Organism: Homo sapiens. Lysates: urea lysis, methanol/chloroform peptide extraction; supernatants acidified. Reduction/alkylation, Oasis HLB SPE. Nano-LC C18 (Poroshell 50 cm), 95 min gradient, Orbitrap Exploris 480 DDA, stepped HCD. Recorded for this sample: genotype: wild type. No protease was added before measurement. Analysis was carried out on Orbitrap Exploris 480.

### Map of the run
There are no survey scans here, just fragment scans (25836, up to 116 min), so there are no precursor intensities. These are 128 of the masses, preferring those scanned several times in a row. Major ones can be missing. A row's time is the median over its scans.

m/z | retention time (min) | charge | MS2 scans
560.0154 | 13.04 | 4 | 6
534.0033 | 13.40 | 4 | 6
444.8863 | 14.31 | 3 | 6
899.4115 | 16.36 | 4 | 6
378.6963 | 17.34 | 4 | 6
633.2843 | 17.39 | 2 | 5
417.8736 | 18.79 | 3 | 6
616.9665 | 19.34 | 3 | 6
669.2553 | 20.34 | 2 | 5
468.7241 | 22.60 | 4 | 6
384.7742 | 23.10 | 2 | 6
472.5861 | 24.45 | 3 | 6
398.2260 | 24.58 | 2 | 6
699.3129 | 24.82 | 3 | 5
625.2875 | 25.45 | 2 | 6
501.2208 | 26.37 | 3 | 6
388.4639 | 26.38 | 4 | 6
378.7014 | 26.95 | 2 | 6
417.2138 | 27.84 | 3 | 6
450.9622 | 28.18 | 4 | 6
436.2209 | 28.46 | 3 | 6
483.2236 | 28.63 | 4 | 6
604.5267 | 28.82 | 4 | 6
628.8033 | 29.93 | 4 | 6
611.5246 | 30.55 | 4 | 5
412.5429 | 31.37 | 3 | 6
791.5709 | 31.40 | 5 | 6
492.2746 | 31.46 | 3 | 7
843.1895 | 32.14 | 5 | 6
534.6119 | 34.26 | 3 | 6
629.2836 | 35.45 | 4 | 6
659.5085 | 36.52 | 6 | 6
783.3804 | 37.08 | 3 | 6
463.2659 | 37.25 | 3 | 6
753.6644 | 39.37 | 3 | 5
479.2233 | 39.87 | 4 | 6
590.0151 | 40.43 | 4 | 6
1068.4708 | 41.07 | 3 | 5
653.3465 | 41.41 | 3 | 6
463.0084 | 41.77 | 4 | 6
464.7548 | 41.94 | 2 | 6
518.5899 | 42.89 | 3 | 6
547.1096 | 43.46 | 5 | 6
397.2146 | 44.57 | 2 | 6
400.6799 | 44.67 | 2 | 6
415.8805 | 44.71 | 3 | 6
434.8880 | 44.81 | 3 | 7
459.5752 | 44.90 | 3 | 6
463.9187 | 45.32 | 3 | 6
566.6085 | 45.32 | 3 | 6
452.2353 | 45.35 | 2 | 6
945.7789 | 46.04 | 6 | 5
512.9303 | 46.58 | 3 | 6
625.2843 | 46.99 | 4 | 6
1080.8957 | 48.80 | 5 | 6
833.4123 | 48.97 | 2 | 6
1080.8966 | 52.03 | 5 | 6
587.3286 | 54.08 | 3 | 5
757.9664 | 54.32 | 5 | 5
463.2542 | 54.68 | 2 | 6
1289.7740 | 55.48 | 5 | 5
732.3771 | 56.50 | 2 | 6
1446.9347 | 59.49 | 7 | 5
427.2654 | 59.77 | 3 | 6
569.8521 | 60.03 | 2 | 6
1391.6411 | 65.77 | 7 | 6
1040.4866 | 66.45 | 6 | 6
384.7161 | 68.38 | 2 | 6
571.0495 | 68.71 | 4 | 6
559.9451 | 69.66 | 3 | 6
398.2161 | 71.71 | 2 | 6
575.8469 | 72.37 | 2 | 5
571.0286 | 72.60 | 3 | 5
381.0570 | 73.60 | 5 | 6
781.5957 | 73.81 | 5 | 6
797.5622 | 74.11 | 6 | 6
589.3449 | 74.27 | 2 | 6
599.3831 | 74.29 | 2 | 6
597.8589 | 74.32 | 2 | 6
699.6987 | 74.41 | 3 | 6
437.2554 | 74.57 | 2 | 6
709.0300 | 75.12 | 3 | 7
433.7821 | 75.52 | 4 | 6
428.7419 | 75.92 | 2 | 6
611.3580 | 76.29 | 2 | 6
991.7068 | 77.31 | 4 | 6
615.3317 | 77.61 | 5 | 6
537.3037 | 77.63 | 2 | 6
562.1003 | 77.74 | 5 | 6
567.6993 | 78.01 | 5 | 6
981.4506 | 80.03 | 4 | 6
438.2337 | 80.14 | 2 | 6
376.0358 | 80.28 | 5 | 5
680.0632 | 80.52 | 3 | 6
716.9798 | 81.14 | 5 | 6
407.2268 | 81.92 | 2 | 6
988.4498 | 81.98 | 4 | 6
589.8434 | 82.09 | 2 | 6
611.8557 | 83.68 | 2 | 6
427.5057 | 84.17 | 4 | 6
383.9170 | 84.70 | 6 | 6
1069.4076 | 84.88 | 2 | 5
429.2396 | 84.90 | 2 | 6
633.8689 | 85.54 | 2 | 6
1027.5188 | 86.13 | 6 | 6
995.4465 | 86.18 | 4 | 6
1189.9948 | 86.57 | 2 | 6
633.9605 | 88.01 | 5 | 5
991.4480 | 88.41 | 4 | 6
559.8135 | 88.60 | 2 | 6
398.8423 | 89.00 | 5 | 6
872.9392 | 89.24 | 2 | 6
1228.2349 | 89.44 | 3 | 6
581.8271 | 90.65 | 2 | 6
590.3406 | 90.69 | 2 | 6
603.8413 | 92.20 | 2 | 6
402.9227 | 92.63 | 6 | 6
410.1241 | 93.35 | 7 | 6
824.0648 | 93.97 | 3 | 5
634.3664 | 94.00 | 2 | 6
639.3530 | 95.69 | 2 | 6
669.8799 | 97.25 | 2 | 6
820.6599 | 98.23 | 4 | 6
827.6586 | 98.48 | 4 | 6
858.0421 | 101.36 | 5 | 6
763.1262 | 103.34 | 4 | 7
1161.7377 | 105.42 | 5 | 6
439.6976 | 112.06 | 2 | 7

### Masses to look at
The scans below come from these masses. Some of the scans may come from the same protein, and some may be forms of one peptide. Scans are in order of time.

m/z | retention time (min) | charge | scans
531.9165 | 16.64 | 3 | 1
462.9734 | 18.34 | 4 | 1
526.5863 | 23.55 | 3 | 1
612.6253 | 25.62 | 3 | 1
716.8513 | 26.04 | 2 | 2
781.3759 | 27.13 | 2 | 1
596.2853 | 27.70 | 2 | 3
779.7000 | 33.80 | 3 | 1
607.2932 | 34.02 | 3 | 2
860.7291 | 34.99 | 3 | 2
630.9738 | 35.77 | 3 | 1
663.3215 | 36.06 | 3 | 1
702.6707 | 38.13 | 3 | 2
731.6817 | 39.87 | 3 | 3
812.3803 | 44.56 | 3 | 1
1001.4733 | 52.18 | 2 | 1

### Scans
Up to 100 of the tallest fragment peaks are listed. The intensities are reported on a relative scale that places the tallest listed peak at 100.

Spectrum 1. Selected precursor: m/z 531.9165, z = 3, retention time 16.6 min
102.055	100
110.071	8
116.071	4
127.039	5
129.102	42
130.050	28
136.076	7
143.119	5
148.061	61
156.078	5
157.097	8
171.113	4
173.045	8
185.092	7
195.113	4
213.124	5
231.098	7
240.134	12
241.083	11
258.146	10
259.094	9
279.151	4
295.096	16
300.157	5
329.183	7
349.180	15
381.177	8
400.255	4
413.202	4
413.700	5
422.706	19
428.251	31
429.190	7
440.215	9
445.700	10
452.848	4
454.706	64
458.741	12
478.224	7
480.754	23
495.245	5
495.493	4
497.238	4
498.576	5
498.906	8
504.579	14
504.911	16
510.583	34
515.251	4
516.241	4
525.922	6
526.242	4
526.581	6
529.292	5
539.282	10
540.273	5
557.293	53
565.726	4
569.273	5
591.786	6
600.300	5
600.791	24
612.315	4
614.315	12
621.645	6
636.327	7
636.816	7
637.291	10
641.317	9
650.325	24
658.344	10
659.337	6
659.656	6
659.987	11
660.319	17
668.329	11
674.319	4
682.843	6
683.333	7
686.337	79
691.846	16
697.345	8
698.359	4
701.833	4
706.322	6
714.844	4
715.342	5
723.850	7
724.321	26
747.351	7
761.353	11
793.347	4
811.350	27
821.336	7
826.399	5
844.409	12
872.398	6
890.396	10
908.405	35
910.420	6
Labelled peaks: [(102.06, "immonium E"), (130.05, "y1-H2O"), (143.12, "internal AV-CO"), (148.06, "y1"), (157.10, "internal PS-CO"), (171.11, "internal AV"), (185.09, "internal PS"), (231.10, "y2-CH4SO"), (240.13, "b2-H2O"), (241.08, "internal EE-H2O"), (258.15, "b2"), (259.09, "internal EE"), (279.15, "b5²⁺"), (295.10, "y2"), (300.16, "internal EAV"), (329.18, "b3"), (400.26, "a4"), (422.71, "y8-CH4SO²⁺"), (428.25, "b4"), (445.70, "y8-H2O²⁺"), (454.71, "y8²⁺"), (510.58, "p-CH4SO³⁺"), (515.25, "internal PSSKD"), (526.24, "p-NH3³⁺"), (526.58, "p-NH3³⁺+i"), (539.28, "b5-H2O"), (557.29, "b5"), (591.79, "b11-H2O²⁺"), (600.79, "b11²⁺"), (614.32, "internal PSSKDV"), (637.29, "y5"), (641.32, "b12-H2O²⁺"), (650.33, "b12²⁺"), (658.34, "a6"), (660.32, "y6-CH4SO"), (668.33, "b6-H2O"), (686.34, "b6"), (714.84, "b13-H2O²⁺"), (715.34, "b13-H2O²⁺+i"), (723.85, "b13²⁺"), (724.32, "y6"), (747.35, "y7-CH4SO"), (793.35, "y7-H2O"), (811.35, "y7"), (844.41, "y8-CH4SO"), (890.40, "y8-H2O"), (908.41, "y8")]
Hits:
1) KEAVEEPSSKDVM[+15.9949]E (99%)
Source protein: Chromogranin-A (CHGA, P10645)

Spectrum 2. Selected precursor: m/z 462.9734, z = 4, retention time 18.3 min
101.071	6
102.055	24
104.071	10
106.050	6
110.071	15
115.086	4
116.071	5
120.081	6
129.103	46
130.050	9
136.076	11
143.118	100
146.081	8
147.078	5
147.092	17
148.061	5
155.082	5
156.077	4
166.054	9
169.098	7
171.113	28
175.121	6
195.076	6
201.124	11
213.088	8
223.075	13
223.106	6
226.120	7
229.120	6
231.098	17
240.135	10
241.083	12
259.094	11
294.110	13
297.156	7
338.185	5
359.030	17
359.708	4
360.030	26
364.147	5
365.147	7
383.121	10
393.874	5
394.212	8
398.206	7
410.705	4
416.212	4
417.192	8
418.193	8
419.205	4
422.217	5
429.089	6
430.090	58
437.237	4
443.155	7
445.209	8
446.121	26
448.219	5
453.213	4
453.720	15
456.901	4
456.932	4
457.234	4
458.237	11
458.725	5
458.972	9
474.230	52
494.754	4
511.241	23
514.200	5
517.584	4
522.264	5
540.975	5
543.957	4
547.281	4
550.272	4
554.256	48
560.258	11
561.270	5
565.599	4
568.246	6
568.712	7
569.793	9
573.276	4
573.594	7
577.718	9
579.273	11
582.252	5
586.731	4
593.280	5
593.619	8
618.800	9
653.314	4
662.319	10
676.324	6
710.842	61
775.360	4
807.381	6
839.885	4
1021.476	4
Labelled peaks: [(102.06, "immonium E"), (143.12, "a2"), (171.11, "b2"), (418.19, "internal SSKD"), (445.21, "y7-NH3²⁺"), (453.72, "y7²⁺"), (474.23, "y12³⁺"), (511.24, "y8²⁺"), (547.28, "y4"), (560.26, "y14³⁺"), (593.28, "y15³⁺"), (593.62, "y15³⁺+i"), (618.80, "y10²⁺"), (653.31, "y11-H2O²⁺"), (662.32, "y11²⁺"), (676.32, "y5"), (710.84, "y12²⁺"), (775.36, "y13²⁺"), (807.38, "y6"), (839.89, "y14²⁺"), (1021.48, "y8")]
Hits:
1) AVEEPSSKDVMEKRED (99%)
Source protein: Chromogranin-A (CHGA, P10645)

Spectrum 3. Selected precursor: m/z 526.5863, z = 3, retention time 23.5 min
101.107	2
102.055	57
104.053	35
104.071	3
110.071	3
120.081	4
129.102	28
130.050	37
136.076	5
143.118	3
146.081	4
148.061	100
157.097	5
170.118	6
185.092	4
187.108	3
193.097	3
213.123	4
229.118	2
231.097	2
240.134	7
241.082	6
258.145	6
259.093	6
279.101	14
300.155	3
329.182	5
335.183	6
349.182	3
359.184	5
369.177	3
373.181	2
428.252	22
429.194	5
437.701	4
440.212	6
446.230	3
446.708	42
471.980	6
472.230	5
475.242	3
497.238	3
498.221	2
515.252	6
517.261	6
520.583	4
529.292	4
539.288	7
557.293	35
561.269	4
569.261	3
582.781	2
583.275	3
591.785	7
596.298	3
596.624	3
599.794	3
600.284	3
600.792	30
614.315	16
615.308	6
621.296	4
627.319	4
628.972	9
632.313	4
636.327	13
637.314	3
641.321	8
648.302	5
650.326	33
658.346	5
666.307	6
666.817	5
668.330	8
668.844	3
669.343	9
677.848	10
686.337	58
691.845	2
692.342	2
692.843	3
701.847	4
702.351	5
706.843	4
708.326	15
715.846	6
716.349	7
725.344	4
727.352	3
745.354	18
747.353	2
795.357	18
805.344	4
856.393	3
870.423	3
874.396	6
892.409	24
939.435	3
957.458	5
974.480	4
Compared with scan 1, this peptide measures about 15.99 Da lighter. The peaks in common include scan 1's b2, b3, b4, b5, b6, b11²⁺, b12²⁺ and y1. Moved by the same mass, divided by the ion's charge: scan 1's b13²⁺ to 715.85, y2 to 279.10, y5 to 621.30, y6 to 708.33, y7 to 795.36.
Labelled peaks: [(101.11, "a1"), (102.06, "immonium E"), (104.05, "immonium M"), (130.05, "y1-H2O"), (148.06, "y1"), (157.10, "internal PS-CO"), (185.09, "internal PS"), (229.12, "internal VE"), (231.10, "internal EE-CO"), (240.13, "b2-H2O"), (241.08, "internal EE-H2O"), (258.15, "b2"), (259.09, "internal EE"), (279.10, "y2"), (300.16, "internal EAV"), (329.18, "b3"), (428.25, "b4"), (437.70, "y8-H2O²⁺"), (446.71, "y8²⁺"), (520.58, "p-H2O³⁺"), (539.29, "b5-H2O"), (557.29, "b5"), (591.79, "b11-H2O²⁺"), (600.79, "b11²⁺"), (614.32, "internal PSSKDV"), (621.30, "y5"), (641.32, "b12-H2O²⁺"), (650.33, "b12²⁺"), (658.35, "a6"), (668.33, "b6-H2O"), (686.34, "b6"), (706.84, "b13-H2O²⁺"), (708.33, "y6"), (715.85, "b13²⁺"), (716.35, "b13²⁺+i"), (795.36, "y7"), (870.42, "b8"), (874.40, "y8-H2O"), (892.41, "y8"), (939.44, "b9-H2O"), (957.46, "b9")]
Hits:
1) KEAVEEPSSKDVME (99%)
Source protein: Chromogranin-A (CHGA, P10645)

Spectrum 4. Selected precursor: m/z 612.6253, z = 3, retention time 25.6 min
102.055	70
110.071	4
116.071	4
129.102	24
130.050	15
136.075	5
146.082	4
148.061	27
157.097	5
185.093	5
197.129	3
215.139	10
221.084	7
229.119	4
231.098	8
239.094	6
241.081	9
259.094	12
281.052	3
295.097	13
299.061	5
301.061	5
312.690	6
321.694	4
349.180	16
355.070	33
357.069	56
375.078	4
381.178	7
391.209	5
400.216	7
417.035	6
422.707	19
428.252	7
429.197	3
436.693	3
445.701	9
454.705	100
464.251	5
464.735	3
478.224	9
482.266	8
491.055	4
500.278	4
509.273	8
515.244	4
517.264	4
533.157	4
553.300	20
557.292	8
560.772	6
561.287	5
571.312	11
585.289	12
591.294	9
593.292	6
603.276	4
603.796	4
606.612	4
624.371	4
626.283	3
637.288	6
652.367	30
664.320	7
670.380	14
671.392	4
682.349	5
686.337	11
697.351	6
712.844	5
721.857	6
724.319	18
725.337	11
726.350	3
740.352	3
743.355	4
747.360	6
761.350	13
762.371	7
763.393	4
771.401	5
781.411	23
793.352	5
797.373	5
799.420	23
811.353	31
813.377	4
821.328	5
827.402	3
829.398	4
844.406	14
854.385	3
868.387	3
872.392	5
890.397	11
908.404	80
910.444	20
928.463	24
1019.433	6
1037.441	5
Compared with scan 1, this peptide measures about 242.13 Da heavier. Shared peaks include scan 1's y1, y2, y5, y6, y7, y8 and y8²⁺. Shifted by that mass, divided by the ion's charge: scan 1's b2 to 500.28 (b4 here), b3 to 571.31 (b5 here), b4 to 670.38 (b6 here), b5 to 799.42 (b7 here), b5²⁺ to 400.22 (b7²⁺ here).
Labelled peaks: [(102.06, "a1"), (130.05, "y1-H2O"), (148.06, "y1"), (157.10, "internal PS-CO"), (185.09, "internal PS"), (215.14, "a2"), (229.12, "internal VE"), (231.10, "y2-CH4SO"), (241.08, "internal EE-H2O"), (259.09, "internal EE"), (295.10, "y2"), (391.21, "b7-H2O²⁺"), (400.22, "b7²⁺"), (422.71, "y8-CH4SO²⁺"), (428.25, "internal KEAV"), (429.20, "internal EAVE"), (445.70, "y8-H2O²⁺"), (454.71, "y8²⁺"), (464.74, "b8²⁺"), (482.27, "b4-H2O"), (500.28, "b4"), (515.24, "internal PSSKD"), (553.30, "b5-H2O"), (571.31, "b5"), (591.29, "b11-H2O²⁺"), (637.29, "y5"), (652.37, "b6-H2O"), (670.38, "b6"), (712.84, "b13-H2O²⁺"), (721.86, "b13²⁺"), (724.32, "y6"), (781.41, "b7-H2O"), (797.37, "y14²⁺"), (799.42, "b7"), (811.35, "y7"), (844.41, "y8-CH4SO"), (890.40, "y8-H2O"), (908.40, "y8"), (910.44, "b8-H2O"), (928.46, "b8"), (1019.43, "y9-H2O"), (1037.44, "y9")]
Hits:
1) ELKEAVEEPSSKDVM[+15.9949]E (99%)
Source protein: Chromogranin-A (CHGA, P10645)

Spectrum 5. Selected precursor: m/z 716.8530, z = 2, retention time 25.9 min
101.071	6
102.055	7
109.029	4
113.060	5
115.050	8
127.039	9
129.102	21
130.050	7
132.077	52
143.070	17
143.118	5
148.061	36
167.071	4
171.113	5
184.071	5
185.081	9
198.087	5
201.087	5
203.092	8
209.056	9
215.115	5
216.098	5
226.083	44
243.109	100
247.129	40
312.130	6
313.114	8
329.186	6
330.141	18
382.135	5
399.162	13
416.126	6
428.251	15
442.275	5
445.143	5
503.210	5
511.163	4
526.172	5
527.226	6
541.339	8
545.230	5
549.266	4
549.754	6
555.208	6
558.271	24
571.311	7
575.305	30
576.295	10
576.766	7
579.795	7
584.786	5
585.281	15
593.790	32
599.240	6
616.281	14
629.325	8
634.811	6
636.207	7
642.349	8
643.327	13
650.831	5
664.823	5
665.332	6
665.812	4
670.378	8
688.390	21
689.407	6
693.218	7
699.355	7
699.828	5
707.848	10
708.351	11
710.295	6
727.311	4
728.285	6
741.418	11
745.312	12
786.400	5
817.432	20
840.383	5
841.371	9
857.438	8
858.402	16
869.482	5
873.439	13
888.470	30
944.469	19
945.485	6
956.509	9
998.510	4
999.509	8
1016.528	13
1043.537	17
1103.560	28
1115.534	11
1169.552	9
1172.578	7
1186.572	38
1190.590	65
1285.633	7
Labelled peaks: [(101.07, "immonium Q"), (102.06, "immonium E"), (130.05, "y1-H2O"), (143.12, "internal AV-CO"), (148.06, "y1"), (171.11, "internal AV"), (198.09, "internal QS-H2O"), (201.09, "internal AE"), (215.12, "a2"), (216.10, "internal QS"), (226.08, "b2-NH3"), (243.11, "b2"), (247.13, "y2"), (312.13, "b3-H2O"), (313.11, "b3-NH3"), (330.14, "b3"), (399.16, "b4-H2O"), (428.25, "internal KEAV"), (527.23, "b5-H2O"), (545.23, "b5"), (549.27, "b10-H2O²⁺"), (549.75, "b10-NH3²⁺"), (558.27, "b10²⁺"), (575.31, "y5"), (584.79, "b11-H2O²⁺"), (585.28, "b11-NH3²⁺"), (593.79, "b11²⁺"), (599.24, "b6-NH3"), (634.81, "b12-NH3²⁺"), (643.33, "b12²⁺"), (650.83, "y12-H2O²⁺"), (670.38, "y6-H2O"), (688.39, "y6"), (707.85, "p-H2O²⁺"), (708.35, "p-H2O²⁺+i"), (728.29, "b7-NH3"), (745.31, "b7"), (817.43, "y7"), (840.38, "b8-H2O"), (841.37, "b8-NH3"), (858.40, "b8"), (888.47, "y8"), (998.51, "y9-H2O"), (999.51, "y9-NH3"), (1016.53, "y9"), (1103.56, "y10"), (1115.53, "b10"), (1169.55, "b11-NH3"), (1172.58, "y11-H2O"), (1186.57, "b11"), (1190.59, "y11"), (1285.63, "b12")]
Hits:
1) NQSSQAELKEAVE (99%)
Source protein: Chromogranin-A (CHGA, P10645)

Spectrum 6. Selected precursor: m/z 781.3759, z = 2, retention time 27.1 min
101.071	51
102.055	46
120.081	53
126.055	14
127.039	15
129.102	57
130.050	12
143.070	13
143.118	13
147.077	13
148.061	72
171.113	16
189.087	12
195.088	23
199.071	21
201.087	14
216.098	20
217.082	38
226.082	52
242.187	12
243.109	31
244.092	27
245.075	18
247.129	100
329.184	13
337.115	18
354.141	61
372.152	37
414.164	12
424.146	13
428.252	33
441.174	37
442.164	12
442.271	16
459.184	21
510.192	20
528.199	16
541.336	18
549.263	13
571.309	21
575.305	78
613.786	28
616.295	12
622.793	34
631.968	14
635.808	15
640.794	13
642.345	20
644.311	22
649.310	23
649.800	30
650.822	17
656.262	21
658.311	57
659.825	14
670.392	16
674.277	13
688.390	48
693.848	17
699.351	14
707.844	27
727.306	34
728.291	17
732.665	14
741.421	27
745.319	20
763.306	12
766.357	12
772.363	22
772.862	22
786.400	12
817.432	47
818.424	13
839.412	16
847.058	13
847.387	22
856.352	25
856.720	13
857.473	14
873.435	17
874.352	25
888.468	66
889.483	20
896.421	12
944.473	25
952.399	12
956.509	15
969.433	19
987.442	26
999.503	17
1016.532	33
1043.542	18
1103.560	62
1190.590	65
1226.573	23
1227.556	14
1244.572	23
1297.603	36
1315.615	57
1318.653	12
Against scan 5, this peptide measures about 129.05 Da heavier. Recurring here: that scan's y2, y5, y6, y7, y8, y9, y10 and y11. Shifted by that mass: scan 5's b2 to 372.15 (b3 here), b3 to 459.18 (b4 here), b5 to 674.28 (b6 here), b7 to 874.35 (b8 here), b8 to 987.44 (b9 here).
Labelled peaks: [(101.07, "immonium Q"), (102.06, "a1"), (130.05, "y1-H2O"), (143.12, "internal AV-CO"), (148.06, "y1"), (171.11, "internal AV"), (201.09, "internal AE"), (216.10, "a2"), (226.08, "b2-H2O"), (242.19, "internal LK"), (243.11, "internal NQ"), (244.09, "b2"), (247.13, "y2"), (329.18, "internal KEA"), (354.14, "b3-H2O"), (372.15, "b3"), (428.25, "internal KEAV"), (441.17, "b4-H2O"), (459.18, "b4"), (549.26, "b10-H2O²⁺"), (575.31, "y5"), (613.79, "b11-H2O²⁺"), (622.79, "b11²⁺"), (649.31, "b12-H2O²⁺"), (649.80, "b12-NH3²⁺"), (650.82, "y12-H2O²⁺"), (656.26, "b6-H2O"), (658.31, "b12²⁺"), (659.83, "y12²⁺"), (674.28, "b6"), (688.39, "y6"), (707.84, "b13²⁺"), (727.31, "b7-H2O"), (728.29, "b7-NH3"), (745.32, "b7"), (772.36, "p-H2O²⁺"), (772.86, "p-NH3²⁺"), (817.43, "y7"), (856.35, "b8-H2O"), (874.35, "b8"), (888.47, "y8"), (969.43, "b9-H2O"), (987.44, "b9"), (999.50, "y9-NH3"), (1016.53, "y9"), (1103.56, "y10"), (1190.59, "y11"), (1226.57, "b11-H2O"), (1227.56, "b11-NH3"), (1244.57, "b11"), (1297.60, "b12-H2O"), (1315.62, "b12"), (1318.65, "y12")]
Hits:
1) ENQSSQAELKEAVE (99%)
Source protein: Chromogranin-A (CHGA, P10645)

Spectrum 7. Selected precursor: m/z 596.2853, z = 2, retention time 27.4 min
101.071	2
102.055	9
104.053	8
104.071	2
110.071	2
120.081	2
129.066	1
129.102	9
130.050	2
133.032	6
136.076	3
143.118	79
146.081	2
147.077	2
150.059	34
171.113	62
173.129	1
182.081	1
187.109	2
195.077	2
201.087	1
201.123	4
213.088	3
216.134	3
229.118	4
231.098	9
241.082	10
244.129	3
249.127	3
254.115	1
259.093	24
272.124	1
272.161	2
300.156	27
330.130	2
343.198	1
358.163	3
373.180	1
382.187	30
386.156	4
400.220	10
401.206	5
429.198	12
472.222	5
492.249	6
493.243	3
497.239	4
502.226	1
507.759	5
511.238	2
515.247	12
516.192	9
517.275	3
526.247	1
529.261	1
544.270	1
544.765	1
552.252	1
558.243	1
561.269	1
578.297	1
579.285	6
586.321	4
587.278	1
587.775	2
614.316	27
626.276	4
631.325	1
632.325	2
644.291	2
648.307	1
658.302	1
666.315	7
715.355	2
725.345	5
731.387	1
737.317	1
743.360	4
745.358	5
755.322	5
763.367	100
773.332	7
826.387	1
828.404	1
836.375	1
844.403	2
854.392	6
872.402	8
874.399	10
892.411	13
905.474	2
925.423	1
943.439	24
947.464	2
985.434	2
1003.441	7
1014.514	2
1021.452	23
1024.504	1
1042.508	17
Labelled peaks: [(102.06, "immonium E"), (104.05, "immonium M"), (143.12, "a2"), (150.06, "y1"), (171.11, "b2"), (201.12, "internal VE-CO"), (216.13, "internal SK"), (229.12, "internal VE"), (231.10, "internal EE-CO"), (241.08, "internal EE-H2O"), (244.13, "internal KD"), (249.13, "y2"), (254.12, "internal PSS-H2O"), (259.09, "internal EE"), (272.12, "internal PSS"), (272.16, "a3"), (300.16, "b3"), (343.20, "internal KDV"), (358.16, "internal VEE"), (373.18, "y7-H2O²⁺"), (382.19, "y7²⁺"), (400.22, "internal PSSK"), (401.21, "a4"), (429.20, "b4"), (472.22, "b9²⁺"), (492.25, "y4"), (502.23, "y9-H2O²⁺"), (515.25, "internal PSSKD"), (526.25, "b5"), (552.25, "y10-NH3²⁺"), (561.27, "y5-H2O"), (579.29, "y5"), (587.28, "p-H2O²⁺"), (587.78, "p-NH3²⁺"), (614.32, "internal PSSKDV"), (648.31, "y6-H2O"), (666.32, "y6"), (745.36, "y7-H2O"), (763.37, "y7"), (828.40, "b8"), (874.40, "y8-H2O"), (892.41, "y8"), (925.42, "b9-H2O"), (943.44, "b9"), (1003.44, "y9-H2O"), (1014.51, "a10"), (1021.45, "y9"), (1024.50, "b10-H2O"), (1042.51, "b10")]
Hits:
1) AVEEPSSKDVM (99%)
Source protein: Chromogranin-A (CHGA, P10645)

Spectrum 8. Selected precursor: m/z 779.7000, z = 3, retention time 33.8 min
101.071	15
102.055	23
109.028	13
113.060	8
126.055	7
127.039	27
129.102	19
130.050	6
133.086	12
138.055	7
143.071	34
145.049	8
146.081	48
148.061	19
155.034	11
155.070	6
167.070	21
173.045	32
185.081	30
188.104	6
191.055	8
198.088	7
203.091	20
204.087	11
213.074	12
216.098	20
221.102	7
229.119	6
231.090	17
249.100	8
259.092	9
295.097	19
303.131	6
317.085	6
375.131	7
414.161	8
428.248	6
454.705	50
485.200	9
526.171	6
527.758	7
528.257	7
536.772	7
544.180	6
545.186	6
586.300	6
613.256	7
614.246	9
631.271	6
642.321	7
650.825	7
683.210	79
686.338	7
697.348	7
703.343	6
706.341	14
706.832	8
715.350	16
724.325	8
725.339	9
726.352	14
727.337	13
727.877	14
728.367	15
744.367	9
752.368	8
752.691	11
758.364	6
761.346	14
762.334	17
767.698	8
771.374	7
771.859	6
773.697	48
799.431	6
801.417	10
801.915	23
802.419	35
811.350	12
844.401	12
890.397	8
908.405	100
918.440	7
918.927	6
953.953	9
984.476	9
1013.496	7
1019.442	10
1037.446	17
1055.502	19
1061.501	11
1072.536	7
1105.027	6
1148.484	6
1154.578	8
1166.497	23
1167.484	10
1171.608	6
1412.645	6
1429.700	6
Relative to scan 4, this peptide measures about 501.22 Da heavier. The peaks in common include scan 4's y1, y2, y6, y7, y8, y8²⁺ and y9. Shifted by that mass, divided by the ion's charge: scan 4's b5 to 1072.54 (b10 here), b6 to 1171.61 (b11 here), b7²⁺ to 650.83 (b12²⁺ here), b8 to 1429.70 (b13 here), b8²⁺ to 715.35 (b13²⁺ here).
Labelled peaks: [(101.07, "a1"), (102.06, "immonium E"), (130.05, "y1-H2O"), (148.06, "y1"), (188.10, "a2"), (198.09, "b2-H2O"), (216.10, "b2"), (229.12, "internal VE"), (259.09, "internal EE"), (295.10, "y2"), (303.13, "b3"), (414.16, "b4-NH3"), (454.71, "y8²⁺"), (485.20, "b5-NH3"), (527.76, "b10-H2O²⁺"), (528.26, "b10-NH3²⁺"), (536.77, "b10²⁺"), (586.30, "b11²⁺"), (613.26, "b6-H2O"), (614.25, "b6-NH3"), (631.27, "b6"), (642.32, "b12-NH3²⁺"), (650.83, "b12²⁺"), (706.34, "b13-H2O²⁺"), (706.83, "b13-NH3²⁺"), (715.35, "b13²⁺"), (724.33, "y6"), (726.35, "b7-H2O"), (727.34, "b7-NH3"), (744.37, "b7"), (758.36, "p-CH4SO³⁺"), (773.70, "p-H2O³⁺"), (811.35, "y7"), (890.40, "y8-H2O"), (908.41, "y8"), (918.44, "y16²⁺"), (953.95, "y17²⁺"), (984.48, "b9-NH3"), (1013.50, "b19-NH3²⁺"), (1019.44, "y9-H2O"), (1037.45, "y9"), (1055.50, "b10-NH3"), (1061.50, "y19²⁺"), (1072.54, "b10"), (1105.03, "y20²⁺"), (1148.48, "y10-H2O"), (1154.58, "b11-NH3"), (1166.50, "y10"), (1171.61, "b11"), (1412.65, "b13-NH3"), (1429.70, "b13")]
Hits:
1) QSSQAELKEAVEEPSSKDVM[+15.9949]E (99%)
Source protein: Chromogranin-A (CHGA, P10645)

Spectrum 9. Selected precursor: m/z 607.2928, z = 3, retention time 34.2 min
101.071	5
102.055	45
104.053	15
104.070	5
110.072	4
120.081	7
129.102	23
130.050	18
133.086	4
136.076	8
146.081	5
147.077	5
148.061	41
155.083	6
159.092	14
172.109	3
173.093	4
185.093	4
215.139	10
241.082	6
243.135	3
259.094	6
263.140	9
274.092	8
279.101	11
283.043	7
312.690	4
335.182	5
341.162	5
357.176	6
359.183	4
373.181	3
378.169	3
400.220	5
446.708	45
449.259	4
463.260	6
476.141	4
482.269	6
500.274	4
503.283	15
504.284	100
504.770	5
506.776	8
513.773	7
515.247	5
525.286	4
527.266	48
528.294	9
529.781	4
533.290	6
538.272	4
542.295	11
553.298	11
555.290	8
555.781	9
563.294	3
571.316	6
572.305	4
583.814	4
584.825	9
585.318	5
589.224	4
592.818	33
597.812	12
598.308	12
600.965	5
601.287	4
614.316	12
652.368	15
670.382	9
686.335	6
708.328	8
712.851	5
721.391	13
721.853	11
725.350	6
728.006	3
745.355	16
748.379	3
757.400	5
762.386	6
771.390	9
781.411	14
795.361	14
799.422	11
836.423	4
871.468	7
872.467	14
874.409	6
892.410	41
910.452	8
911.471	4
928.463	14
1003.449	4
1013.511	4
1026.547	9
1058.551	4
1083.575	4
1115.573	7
Compared with scan 4, this peptide measures about 16.00 Da lighter. The peaks in common include that scan's b4, b5, b6, b7, b7²⁺, b8, b13²⁺ and y1. Moved by the same mass, divided by the ion's charge: scan 4's y2 to 279.10, y6 to 708.33, y7 to 795.36, y8 to 892.41, y8²⁺ to 446.71.
Labelled peaks: [(102.06, "a1"), (104.05, "immonium M"), (130.05, "y1-H2O"), (148.06, "y1"), (215.14, "a2"), (243.14, "b2"), (279.10, "y2"), (378.17, "y3"), (400.22, "b7²⁺"), (446.71, "y8²⁺"), (500.27, "b4"), (515.25, "internal PSSKD"), (553.30, "b5-H2O"), (571.32, "b5"), (601.29, "p-H2O³⁺"), (614.32, "internal PSSKDV"), (652.37, "b6-H2O"), (670.38, "b6"), (708.33, "y6"), (712.85, "b13-H2O²⁺"), (721.85, "b13²⁺"), (762.39, "b14-H2O²⁺"), (771.39, "b14²⁺"), (781.41, "b7-H2O"), (795.36, "y7"), (799.42, "b7"), (874.41, "y8-H2O"), (892.41, "y8"), (910.45, "b8-H2O"), (928.46, "b8"), (1003.45, "y9-H2O")]
Hits:
1) ELKEAVEEPSSKDVME (99%)
Source protein: Chromogranin-A (CHGA, P10645)

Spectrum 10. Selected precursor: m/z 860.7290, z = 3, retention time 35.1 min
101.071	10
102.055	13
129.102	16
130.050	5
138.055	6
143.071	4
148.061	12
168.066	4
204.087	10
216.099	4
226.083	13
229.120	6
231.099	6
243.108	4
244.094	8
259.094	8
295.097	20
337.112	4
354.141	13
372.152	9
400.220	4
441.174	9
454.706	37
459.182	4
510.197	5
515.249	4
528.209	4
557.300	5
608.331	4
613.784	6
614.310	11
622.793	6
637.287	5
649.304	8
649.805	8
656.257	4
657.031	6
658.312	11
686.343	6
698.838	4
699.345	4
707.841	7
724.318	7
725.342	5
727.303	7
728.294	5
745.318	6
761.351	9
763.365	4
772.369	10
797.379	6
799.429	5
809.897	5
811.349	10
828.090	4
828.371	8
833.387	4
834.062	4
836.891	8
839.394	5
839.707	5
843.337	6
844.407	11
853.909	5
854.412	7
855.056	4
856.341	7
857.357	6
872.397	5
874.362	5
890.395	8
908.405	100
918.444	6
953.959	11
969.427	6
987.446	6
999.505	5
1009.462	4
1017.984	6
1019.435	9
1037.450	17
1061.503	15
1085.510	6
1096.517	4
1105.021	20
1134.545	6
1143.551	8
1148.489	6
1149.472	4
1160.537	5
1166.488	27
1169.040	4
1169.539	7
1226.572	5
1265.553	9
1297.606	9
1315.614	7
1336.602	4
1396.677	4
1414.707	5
Compared with scan 8, the neutral mass is about 243.09 Da heavier. The peaks in common include scan 8's y8, y8²⁺, y9, y10, y16²⁺, y17²⁺, y19²⁺ and y20²⁺. Moved by the same mass, divided by the ion's charge: that scan's b2 to 459.18 (b4 here), b6 to 874.36 (b8 here), b7 to 987.45 (b9 here), b10 to 1315.61 (b12 here), b10²⁺ to 658.31 (b12²⁺ here).
Labelled peaks: [(101.07, "immonium Q"), (102.06, "a1"), (130.05, "y1-H2O"), (148.06, "y1"), (216.10, "a2"), (226.08, "b2-H2O"), (229.12, "internal VE"), (231.10, "y2-CH4SO"), (243.11, "internal NQ"), (244.09, "b2"), (259.09, "internal EE"), (295.10, "y2"), (354.14, "b3-H2O"), (372.15, "b3"), (400.22, "internal PSSK"), (441.17, "b4-H2O"), (454.71, "y8²⁺"), (459.18, "b4"), (515.25, "internal PSSKD"), (528.21, "b5-H2O"), (613.78, "b11-H2O²⁺"), (622.79, "b11²⁺"), (637.29, "y5"), (649.30, "b12-H2O²⁺"), (649.81, "b12-NH3²⁺"), (656.26, "b6-H2O"), (658.31, "b12²⁺"), (698.84, "b13-H2O²⁺"), (699.35, "b13-H2O²⁺+i"), (707.84, "b13²⁺"), (724.32, "y6"), (727.30, "b7-H2O"), (728.29, "b7-NH3"), (745.32, "b7"), (763.37, "b14-H2O²⁺"), (772.37, "b14²⁺"), (797.38, "y14²⁺"), (811.35, "y7"), (828.37, "b15-NH3²⁺"), (836.89, "b15²⁺"), (839.39, "p-CH4SO³⁺"), (844.41, "y8-CH4SO"), (853.91, "y15²⁺"), (854.41, "y15²⁺+i"), (855.06, "p-NH3³⁺"), (856.34, "b8-H2O"), (874.36, "b8"), (890.40, "y8-H2O"), (908.41, "y8"), (918.44, "y16²⁺"), (953.96, "y17²⁺"), (969.43, "b9-H2O"), (987.45, "b9"), (1009.46, "y18-NH3²⁺"), (1017.98, "y18²⁺"), (1019.44, "y9-H2O"), (1037.45, "y9"), (1061.50, "y19²⁺"), (1085.51, "b20-NH3²⁺"), (1096.52, "y20-NH3²⁺"), (1105.02, "y20²⁺"), (1134.55, "b21-H2O²⁺"), (1143.55, "b21²⁺"), (1148.49, "y10-H2O"), (1149.47, "y10-NH3"), (1160.54, "y21-NH3²⁺"), (1166.49, "y10"), (1169.04, "y21²⁺"), (1169.54, "y21²⁺+i"), (1226.57, "b11-H2O"), (1265.55, "y11"), (1297.61, "b12-H2O"), (1315.61, "b12"), (1336.60, "y12"), (1396.68, "b13-H2O"), (1414.71, "b13")]
Hits:
1) ENQSSQAELKEAVEEPSSKDVM[+15.9949]E (99%)
Source protein: Chromogranin-A (CHGA, P10645)

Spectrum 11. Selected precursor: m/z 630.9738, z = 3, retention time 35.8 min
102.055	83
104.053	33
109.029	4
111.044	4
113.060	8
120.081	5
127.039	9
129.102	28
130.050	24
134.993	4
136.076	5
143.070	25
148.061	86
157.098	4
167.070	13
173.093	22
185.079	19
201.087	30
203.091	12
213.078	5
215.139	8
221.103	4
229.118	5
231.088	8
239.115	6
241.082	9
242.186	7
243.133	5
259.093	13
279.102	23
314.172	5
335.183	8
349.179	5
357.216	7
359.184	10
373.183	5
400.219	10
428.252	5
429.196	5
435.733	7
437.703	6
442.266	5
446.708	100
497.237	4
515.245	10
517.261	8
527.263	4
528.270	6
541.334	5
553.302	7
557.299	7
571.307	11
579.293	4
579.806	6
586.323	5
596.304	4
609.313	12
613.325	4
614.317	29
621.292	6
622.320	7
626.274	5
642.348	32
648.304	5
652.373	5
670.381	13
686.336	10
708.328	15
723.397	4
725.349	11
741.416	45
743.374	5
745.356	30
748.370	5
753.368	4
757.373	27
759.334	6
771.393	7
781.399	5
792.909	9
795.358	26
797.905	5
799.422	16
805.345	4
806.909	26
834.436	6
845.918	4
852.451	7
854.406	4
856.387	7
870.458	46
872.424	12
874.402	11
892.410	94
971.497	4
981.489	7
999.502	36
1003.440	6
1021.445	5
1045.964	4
Compared with scan 9, the neutral mass is about 71.04 Da heavier. Shared peaks include that scan's y1, y2, y6, y7, y8 and y8²⁺. Moved by the same mass: scan 9's b2 to 314.17 (b3 here), b4 to 571.31 (b5 here), b5 to 642.35 (b6 here), b6 to 741.42 (b7 here), b7 to 870.46 (b8 here).
Labelled peaks: [(102.06, "immonium E"), (104.05, "immonium M"), (130.05, "y1-H2O"), (148.06, "y1"), (173.09, "a2"), (201.09, "b2"), (215.14, "internal EL-CO"), (229.12, "internal VE"), (241.08, "internal EE-H2O"), (242.19, "internal LK"), (243.13, "internal EL"), (259.09, "internal EE"), (279.10, "y2"), (314.17, "b3"), (400.22, "internal PSSK"), (428.25, "internal KEAV"), (429.20, "internal EAVE"), (435.73, "b8²⁺"), (437.70, "y8-H2O²⁺"), (442.27, "b4"), (446.71, "y8²⁺"), (515.25, "internal PSSKD"), (553.30, "b5-H2O"), (571.31, "b5"), (614.32, "internal PSSKDV"), (621.29, "y5"), (642.35, "b6"), (708.33, "y6"), (741.42, "b7"), (748.37, "b14-H2O²⁺"), (757.37, "b14²⁺"), (795.36, "y7"), (797.91, "b15-H2O²⁺"), (806.91, "b15²⁺"), (845.92, "y15²⁺"), (852.45, "b8-H2O"), (870.46, "b8"), (872.42, "b16²⁺"), (874.40, "y8-H2O"), (892.41, "y8"), (981.49, "b9-H2O"), (999.50, "b9"), (1003.44, "y9-H2O"), (1021.45, "y9")]
Hits:
1) AELKEAVEEPSSKDVME (99%)
Source protein: Chromogranin-A (CHGA, P10645)

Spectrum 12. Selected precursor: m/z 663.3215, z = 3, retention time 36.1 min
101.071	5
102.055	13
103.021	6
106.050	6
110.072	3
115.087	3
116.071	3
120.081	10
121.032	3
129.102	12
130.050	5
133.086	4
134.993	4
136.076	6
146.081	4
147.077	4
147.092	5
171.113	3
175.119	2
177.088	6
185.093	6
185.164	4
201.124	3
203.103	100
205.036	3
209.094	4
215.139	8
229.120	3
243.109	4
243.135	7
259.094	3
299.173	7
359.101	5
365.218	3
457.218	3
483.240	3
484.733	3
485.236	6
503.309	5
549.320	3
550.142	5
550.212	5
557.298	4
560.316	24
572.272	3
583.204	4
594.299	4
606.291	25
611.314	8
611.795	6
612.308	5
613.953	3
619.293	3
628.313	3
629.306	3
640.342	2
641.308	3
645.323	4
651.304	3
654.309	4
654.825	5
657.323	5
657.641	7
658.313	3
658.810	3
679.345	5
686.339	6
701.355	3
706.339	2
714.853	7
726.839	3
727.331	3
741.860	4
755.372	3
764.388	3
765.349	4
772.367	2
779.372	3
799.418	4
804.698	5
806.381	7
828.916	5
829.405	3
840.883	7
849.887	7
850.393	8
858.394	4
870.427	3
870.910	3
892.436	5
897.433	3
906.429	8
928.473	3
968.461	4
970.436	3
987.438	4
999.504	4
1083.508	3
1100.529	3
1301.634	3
Labelled peaks: [(101.07, "immonium Q"), (102.06, "immonium E"), (106.05, "y1"), (185.09, "y2-H2O"), (203.10, "y2"), (215.14, "a2"), (243.14, "b2"), (485.24, "b4"), (572.27, "b5"), (606.29, "b11-NH3²⁺"), (657.32, "p-H2O³⁺"), (657.64, "p-NH3³⁺"), (679.35, "b12²⁺"), (706.34, "b13-NH3²⁺"), (714.85, "b13²⁺"), (755.37, "b14-H2O²⁺"), (764.39, "b14²⁺"), (828.92, "b15²⁺"), (858.39, "b8"), (870.43, "y8-H2O"), (987.44, "b9"), (1083.51, "b10-NH3"), (1100.53, "b10")]
Hits:
1) LENQSSQAELKEAVEEPS (99%)
Source protein: Chromogranin-A (CHGA, P10645)

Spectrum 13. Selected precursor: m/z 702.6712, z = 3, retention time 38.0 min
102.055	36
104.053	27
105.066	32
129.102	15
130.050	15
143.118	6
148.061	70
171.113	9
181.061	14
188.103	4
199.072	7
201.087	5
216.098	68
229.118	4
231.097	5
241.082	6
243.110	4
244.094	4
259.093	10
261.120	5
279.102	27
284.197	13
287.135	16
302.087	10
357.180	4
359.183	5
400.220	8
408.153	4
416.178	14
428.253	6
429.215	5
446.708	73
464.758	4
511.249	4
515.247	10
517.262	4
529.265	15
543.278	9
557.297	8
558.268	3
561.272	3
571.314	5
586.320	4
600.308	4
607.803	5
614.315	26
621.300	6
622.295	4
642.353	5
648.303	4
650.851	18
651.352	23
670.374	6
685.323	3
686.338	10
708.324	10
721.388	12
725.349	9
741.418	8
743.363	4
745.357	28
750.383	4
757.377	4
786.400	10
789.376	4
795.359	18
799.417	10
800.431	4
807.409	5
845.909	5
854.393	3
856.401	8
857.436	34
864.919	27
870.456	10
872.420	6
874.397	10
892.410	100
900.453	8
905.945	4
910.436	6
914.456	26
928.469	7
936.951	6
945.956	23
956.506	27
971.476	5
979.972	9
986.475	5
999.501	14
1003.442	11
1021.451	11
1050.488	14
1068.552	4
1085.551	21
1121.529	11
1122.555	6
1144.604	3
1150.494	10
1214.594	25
Against scan 11, this peptide measures about 215.09 Da heavier. The peaks in common include scan 11's y1, y2, y6, y7, y8, y8²⁺, y9 and y15²⁺. Moved by the same mass: scan 11's b2 to 416.18 (b4 here), b3 to 529.27 (b5 here), b5 to 786.40 (b7 here), b6 to 857.44 (b8 here), b7 to 956.51 (b9 here).
Labelled peaks: [(102.06, "immonium E"), (104.05, "immonium M"), (130.05, "y1-H2O"), (143.12, "internal AV-CO"), (148.06, "y1"), (171.11, "internal AV"), (188.10, "a2"), (199.07, "b2-NH3"), (201.09, "internal AE"), (216.10, "b2"), (229.12, "internal VE"), (231.10, "internal EE-CO"), (241.08, "internal EE-H2O"), (259.09, "internal EE"), (279.10, "y2"), (287.14, "b3"), (400.22, "internal PSSK"), (416.18, "b4"), (428.25, "internal KEAV"), (446.71, "y8²⁺"), (511.25, "b5-H2O"), (515.25, "internal PSSKD"), (529.27, "b5"), (543.28, "b10²⁺"), (607.80, "b11²⁺"), (614.32, "internal PSSKDV"), (708.32, "y6"), (743.36, "b14²⁺"), (786.40, "b7"), (789.38, "y14²⁺"), (795.36, "y7"), (807.41, "b15²⁺"), (845.91, "y15²⁺"), (856.40, "b16-NH3²⁺"), (857.44, "b8"), (864.92, "b16²⁺"), (874.40, "y8-H2O"), (892.41, "y8"), (905.95, "b17-NH3²⁺"), (910.44, "y16²⁺"), (914.46, "b17²⁺"), (936.95, "y17-H2O²⁺"), (945.96, "y17²⁺"), (956.51, "b9"), (979.97, "b18²⁺"), (1003.44, "y9-H2O"), (1021.45, "y9"), (1085.55, "b10"), (1150.49, "y10"), (1214.59, "b11")]
Hits:
1) SQAELKEAVEEPSSKDVME (99%)
Source protein: Chromogranin-A (CHGA, P10645)

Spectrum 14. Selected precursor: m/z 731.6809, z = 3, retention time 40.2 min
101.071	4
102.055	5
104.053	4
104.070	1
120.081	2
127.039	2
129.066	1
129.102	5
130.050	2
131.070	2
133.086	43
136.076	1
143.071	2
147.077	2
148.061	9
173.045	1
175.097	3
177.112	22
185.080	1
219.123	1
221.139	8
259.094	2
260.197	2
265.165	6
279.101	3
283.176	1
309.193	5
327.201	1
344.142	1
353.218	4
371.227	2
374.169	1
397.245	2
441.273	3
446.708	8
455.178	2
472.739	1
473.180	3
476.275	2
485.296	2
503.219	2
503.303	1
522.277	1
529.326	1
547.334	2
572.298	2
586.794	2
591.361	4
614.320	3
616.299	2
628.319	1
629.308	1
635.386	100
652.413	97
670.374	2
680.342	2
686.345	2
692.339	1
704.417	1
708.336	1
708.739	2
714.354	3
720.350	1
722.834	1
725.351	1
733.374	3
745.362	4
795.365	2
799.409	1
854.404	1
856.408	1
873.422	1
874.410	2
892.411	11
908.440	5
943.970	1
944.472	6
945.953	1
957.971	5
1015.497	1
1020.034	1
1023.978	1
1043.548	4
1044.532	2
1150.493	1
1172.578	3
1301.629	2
Against scan 13, this peptide measures about 87.03 Da heavier. Recurring here: that scan's y1, y2, y6, y7, y8, y8²⁺, y10 and y17²⁺. Shifted by that mass: that scan's b3 to 374.17 (b4 here), b4 to 503.22 (b5 here), b5 to 616.30 (b6 here), b7 to 873.42 (b8 here), b8 to 944.47 (b9 here).
Labelled peaks: [(101.07, "immonium Q"), (102.06, "immonium E"), (104.05, "immonium M"), (130.05, "y1-H2O"), (147.08, "a2"), (148.06, "y1"), (279.10, "y2"), (374.17, "b4"), (446.71, "y8²⁺"), (472.74, "b9²⁺"), (503.22, "b5"), (522.28, "b10²⁺"), (586.79, "b11²⁺"), (616.30, "b6"), (708.34, "y6"), (795.37, "y7"), (856.41, "b8-NH3"), (873.42, "b8"), (874.41, "y8-H2O"), (892.41, "y8"), (908.44, "b17²⁺"), (944.47, "b9"), (945.95, "y17²⁺"), (957.97, "b18²⁺"), (1043.55, "b10"), (1150.49, "y10"), (1172.58, "b11"), (1301.63, "b12")]
Hits:
1) SSQAELKEAVEEPSSKDVME (99%)
Source protein: Chromogranin-A (CHGA, P10645)

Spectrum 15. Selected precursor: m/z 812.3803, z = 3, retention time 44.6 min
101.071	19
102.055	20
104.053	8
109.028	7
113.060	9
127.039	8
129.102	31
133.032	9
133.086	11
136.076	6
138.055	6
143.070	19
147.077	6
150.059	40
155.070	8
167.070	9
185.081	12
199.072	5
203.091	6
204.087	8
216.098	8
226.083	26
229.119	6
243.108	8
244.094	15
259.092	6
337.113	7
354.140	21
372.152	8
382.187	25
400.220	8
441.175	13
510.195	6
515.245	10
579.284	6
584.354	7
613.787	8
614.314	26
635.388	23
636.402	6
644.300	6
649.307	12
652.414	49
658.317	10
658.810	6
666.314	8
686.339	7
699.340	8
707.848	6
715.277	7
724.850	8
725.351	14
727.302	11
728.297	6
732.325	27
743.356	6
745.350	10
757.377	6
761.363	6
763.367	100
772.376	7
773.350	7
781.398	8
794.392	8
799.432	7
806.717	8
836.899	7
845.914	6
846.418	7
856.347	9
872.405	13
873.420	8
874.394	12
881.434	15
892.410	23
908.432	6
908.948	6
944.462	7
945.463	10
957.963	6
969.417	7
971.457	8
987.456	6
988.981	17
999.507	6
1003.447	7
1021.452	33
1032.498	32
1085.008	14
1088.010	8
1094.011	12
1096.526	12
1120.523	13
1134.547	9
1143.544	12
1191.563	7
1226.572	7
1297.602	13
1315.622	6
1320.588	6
Compared with scan 6, the neutral mass is about 873.38 Da heavier. Shared peaks include scan 6's b2, b3, b12, b12²⁺ and b13²⁺. Shifted by that mass, divided by the ion's charge: that scan's y1 to 1021.45 (y9 here), y2 to 1120.52 (y10 here), y12²⁺ to 1096.53 (y20²⁺ here).
Labelled peaks: [(101.07, "immonium Q"), (102.06, "a1"), (104.05, "immonium M"), (150.06, "y1"), (216.10, "a2"), (226.08, "b2-H2O"), (229.12, "internal VE"), (243.11, "internal NQ"), (244.09, "b2"), (259.09, "internal EE"), (354.14, "b3-H2O"), (372.15, "b3"), (382.19, "y7²⁺"), (400.22, "internal PSSK"), (441.18, "b4-H2O"), (515.25, "internal PSSKD"), (579.28, "y5"), (613.79, "b11-H2O²⁺"), (614.31, "internal PSSKDV"), (649.31, "b12-H2O²⁺"), (658.32, "b12²⁺"), (666.31, "y6"), (699.34, "b13-NH3²⁺"), (707.85, "b13²⁺"), (724.85, "y13²⁺"), (727.30, "b7-H2O"), (728.30, "b7-NH3"), (745.35, "y7-H2O"), (763.37, "y7"), (772.38, "b14²⁺"), (781.40, "y14²⁺"), (806.72, "p-NH3³⁺"), (836.90, "b15²⁺"), (845.91, "y15²⁺"), (846.42, "y15²⁺+i"), (856.35, "b8-H2O"), (874.39, "y8-H2O"), (881.43, "y16²⁺"), (892.41, "y8"), (945.46, "y17²⁺"), (988.98, "y18²⁺"), (1003.45, "y9-H2O"), (1021.45, "y9"), (1032.50, "y19²⁺"), (1085.01, "b20-H2O²⁺"), (1088.01, "y20-NH3²⁺"), (1094.01, "b20²⁺"), (1096.53, "y20²⁺"), (1120.52, "y10"), (1134.55, "b21-H2O²⁺"), (1143.54, "b21²⁺"), (1191.56, "y11"), (1226.57, "b11-H2O"), (1297.60, "b12-H2O"), (1315.62, "b12"), (1320.59, "y12")]
Hits:
1) ENQSSQAELKEAVEEPSSKDVM (99%)
Source protein: Chromogranin-A (CHGA, P10645)

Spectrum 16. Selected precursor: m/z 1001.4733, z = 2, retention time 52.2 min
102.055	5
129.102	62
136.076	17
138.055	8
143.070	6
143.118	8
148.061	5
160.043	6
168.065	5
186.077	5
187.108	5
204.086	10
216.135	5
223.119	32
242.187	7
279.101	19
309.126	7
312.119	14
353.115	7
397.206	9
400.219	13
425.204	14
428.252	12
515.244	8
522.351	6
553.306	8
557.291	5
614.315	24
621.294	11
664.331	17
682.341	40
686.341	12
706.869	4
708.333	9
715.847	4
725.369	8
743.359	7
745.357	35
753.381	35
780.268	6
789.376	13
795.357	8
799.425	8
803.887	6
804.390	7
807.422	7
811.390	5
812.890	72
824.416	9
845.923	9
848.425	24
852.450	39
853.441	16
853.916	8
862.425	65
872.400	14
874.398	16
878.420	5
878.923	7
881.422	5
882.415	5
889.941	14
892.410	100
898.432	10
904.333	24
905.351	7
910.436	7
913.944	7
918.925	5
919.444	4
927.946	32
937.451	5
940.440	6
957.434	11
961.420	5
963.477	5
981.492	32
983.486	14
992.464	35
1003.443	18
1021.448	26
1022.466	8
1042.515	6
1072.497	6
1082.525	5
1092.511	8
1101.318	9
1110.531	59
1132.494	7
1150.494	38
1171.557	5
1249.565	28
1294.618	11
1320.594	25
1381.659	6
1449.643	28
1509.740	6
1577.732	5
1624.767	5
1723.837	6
Against scan 13, the neutral mass is about 104.06 Da lighter. The peaks in common include that scan's y6, y7, y8, y9, y10, y14²⁺, y15²⁺ and y16²⁺. Moved by the same mass: scan 13's b4 to 312.12 (b3 here), b5 to 425.20 (b4 here), b7 to 682.34 (b6 here), b8 to 753.38 (b7 here), b9 to 852.45 (b8 here).
Labelled peaks: [(102.06, "immonium E"), (148.06, "y1"), (216.14, "internal SK"), (242.19, "internal LK"), (279.10, "y2"), (312.12, "b3"), (397.21, "a4"), (400.22, "internal PSSK"), (425.20, "b4"), (428.25, "internal KEAV"), (515.24, "internal PSSKD"), (553.31, "b5"), (614.32, "internal PSSKDV"), (621.29, "y5"), (664.33, "b6-H2O"), (682.34, "b6"), (708.33, "y6"), (753.38, "b7"), (789.38, "y14²⁺"), (795.36, "y7"), (803.89, "b15-H2O²⁺"), (804.39, "b15-H2O²⁺+i"), (812.89, "b15²⁺"), (845.92, "y15²⁺"), (852.45, "b8"), (853.92, "b16-NH3²⁺"), (862.43, "b16²⁺"), (874.40, "y8-H2O"), (892.41, "y8"), (910.44, "y16²⁺"), (927.95, "b17²⁺"), (937.45, "y17-NH3²⁺"), (963.48, "b9-H2O"), (981.49, "b9"), (992.46, "p-H2O²⁺"), (1003.44, "y9-H2O"), (1021.45, "y9"), (1092.51, "b10-H2O"), (1110.53, "b10"), (1132.49, "y10-H2O"), (1150.49, "y10"), (1249.57, "y11"), (1294.62, "b12"), (1320.59, "y12"), (1381.66, "b13"), (1449.64, "y13"), (1509.74, "b14"), (1577.73, "y14"), (1624.77, "b15"), (1723.84, "b16")]
Hits:
1) [-17.0265]-QAELKEAVEEPSSKDVME (99%)
Source protein: Chromogranin-A (CHGA, P10645)

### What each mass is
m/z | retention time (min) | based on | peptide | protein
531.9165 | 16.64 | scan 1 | KEAVEEPSSKDVM[+15.9949]E | CHGA
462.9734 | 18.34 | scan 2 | AVEEPSSKDVMEKRED | CHGA
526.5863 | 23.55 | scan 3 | KEAVEEPSSKDVME | CHGA
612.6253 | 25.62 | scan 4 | ELKEAVEEPSSKDVM[+15.9949]E | CHGA
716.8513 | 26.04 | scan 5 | NQSSQAELKEAVE | CHGA
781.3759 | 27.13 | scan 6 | ENQSSQAELKEAVE | CHGA
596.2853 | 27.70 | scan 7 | AVEEPSSKDVM | CHGA
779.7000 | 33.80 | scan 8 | QSSQAELKEAVEEPSSKDVM[+15.9949]E | CHGA
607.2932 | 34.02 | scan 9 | ELKEAVEEPSSKDVME | CHGA
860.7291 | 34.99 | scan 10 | ENQSSQAELKEAVEEPSSKDVM[+15.9949]E | CHGA
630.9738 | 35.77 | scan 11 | AELKEAVEEPSSKDVME | CHGA
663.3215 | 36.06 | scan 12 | LENQSSQAELKEAVEEPS | CHGA
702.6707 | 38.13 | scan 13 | SQAELKEAVEEPSSKDVME | CHGA
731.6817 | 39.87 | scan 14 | SSQAELKEAVEEPSSKDVME | CHGA
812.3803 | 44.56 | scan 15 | ENQSSQAELKEAVEEPSSKDVM | CHGA
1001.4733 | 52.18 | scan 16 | [-17.0265]-QAELKEAVEEPSSKDVME | CHGA

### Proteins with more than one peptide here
- Scans 1, 2, 3, 4, 5, 6, 7, 8, 9, 10, 11, 12, 13, 14, 15 and 16: 14 peptides of Chromogranin-A (CHGA, P10645). These scans cover residues 108-135 of its 457 residues.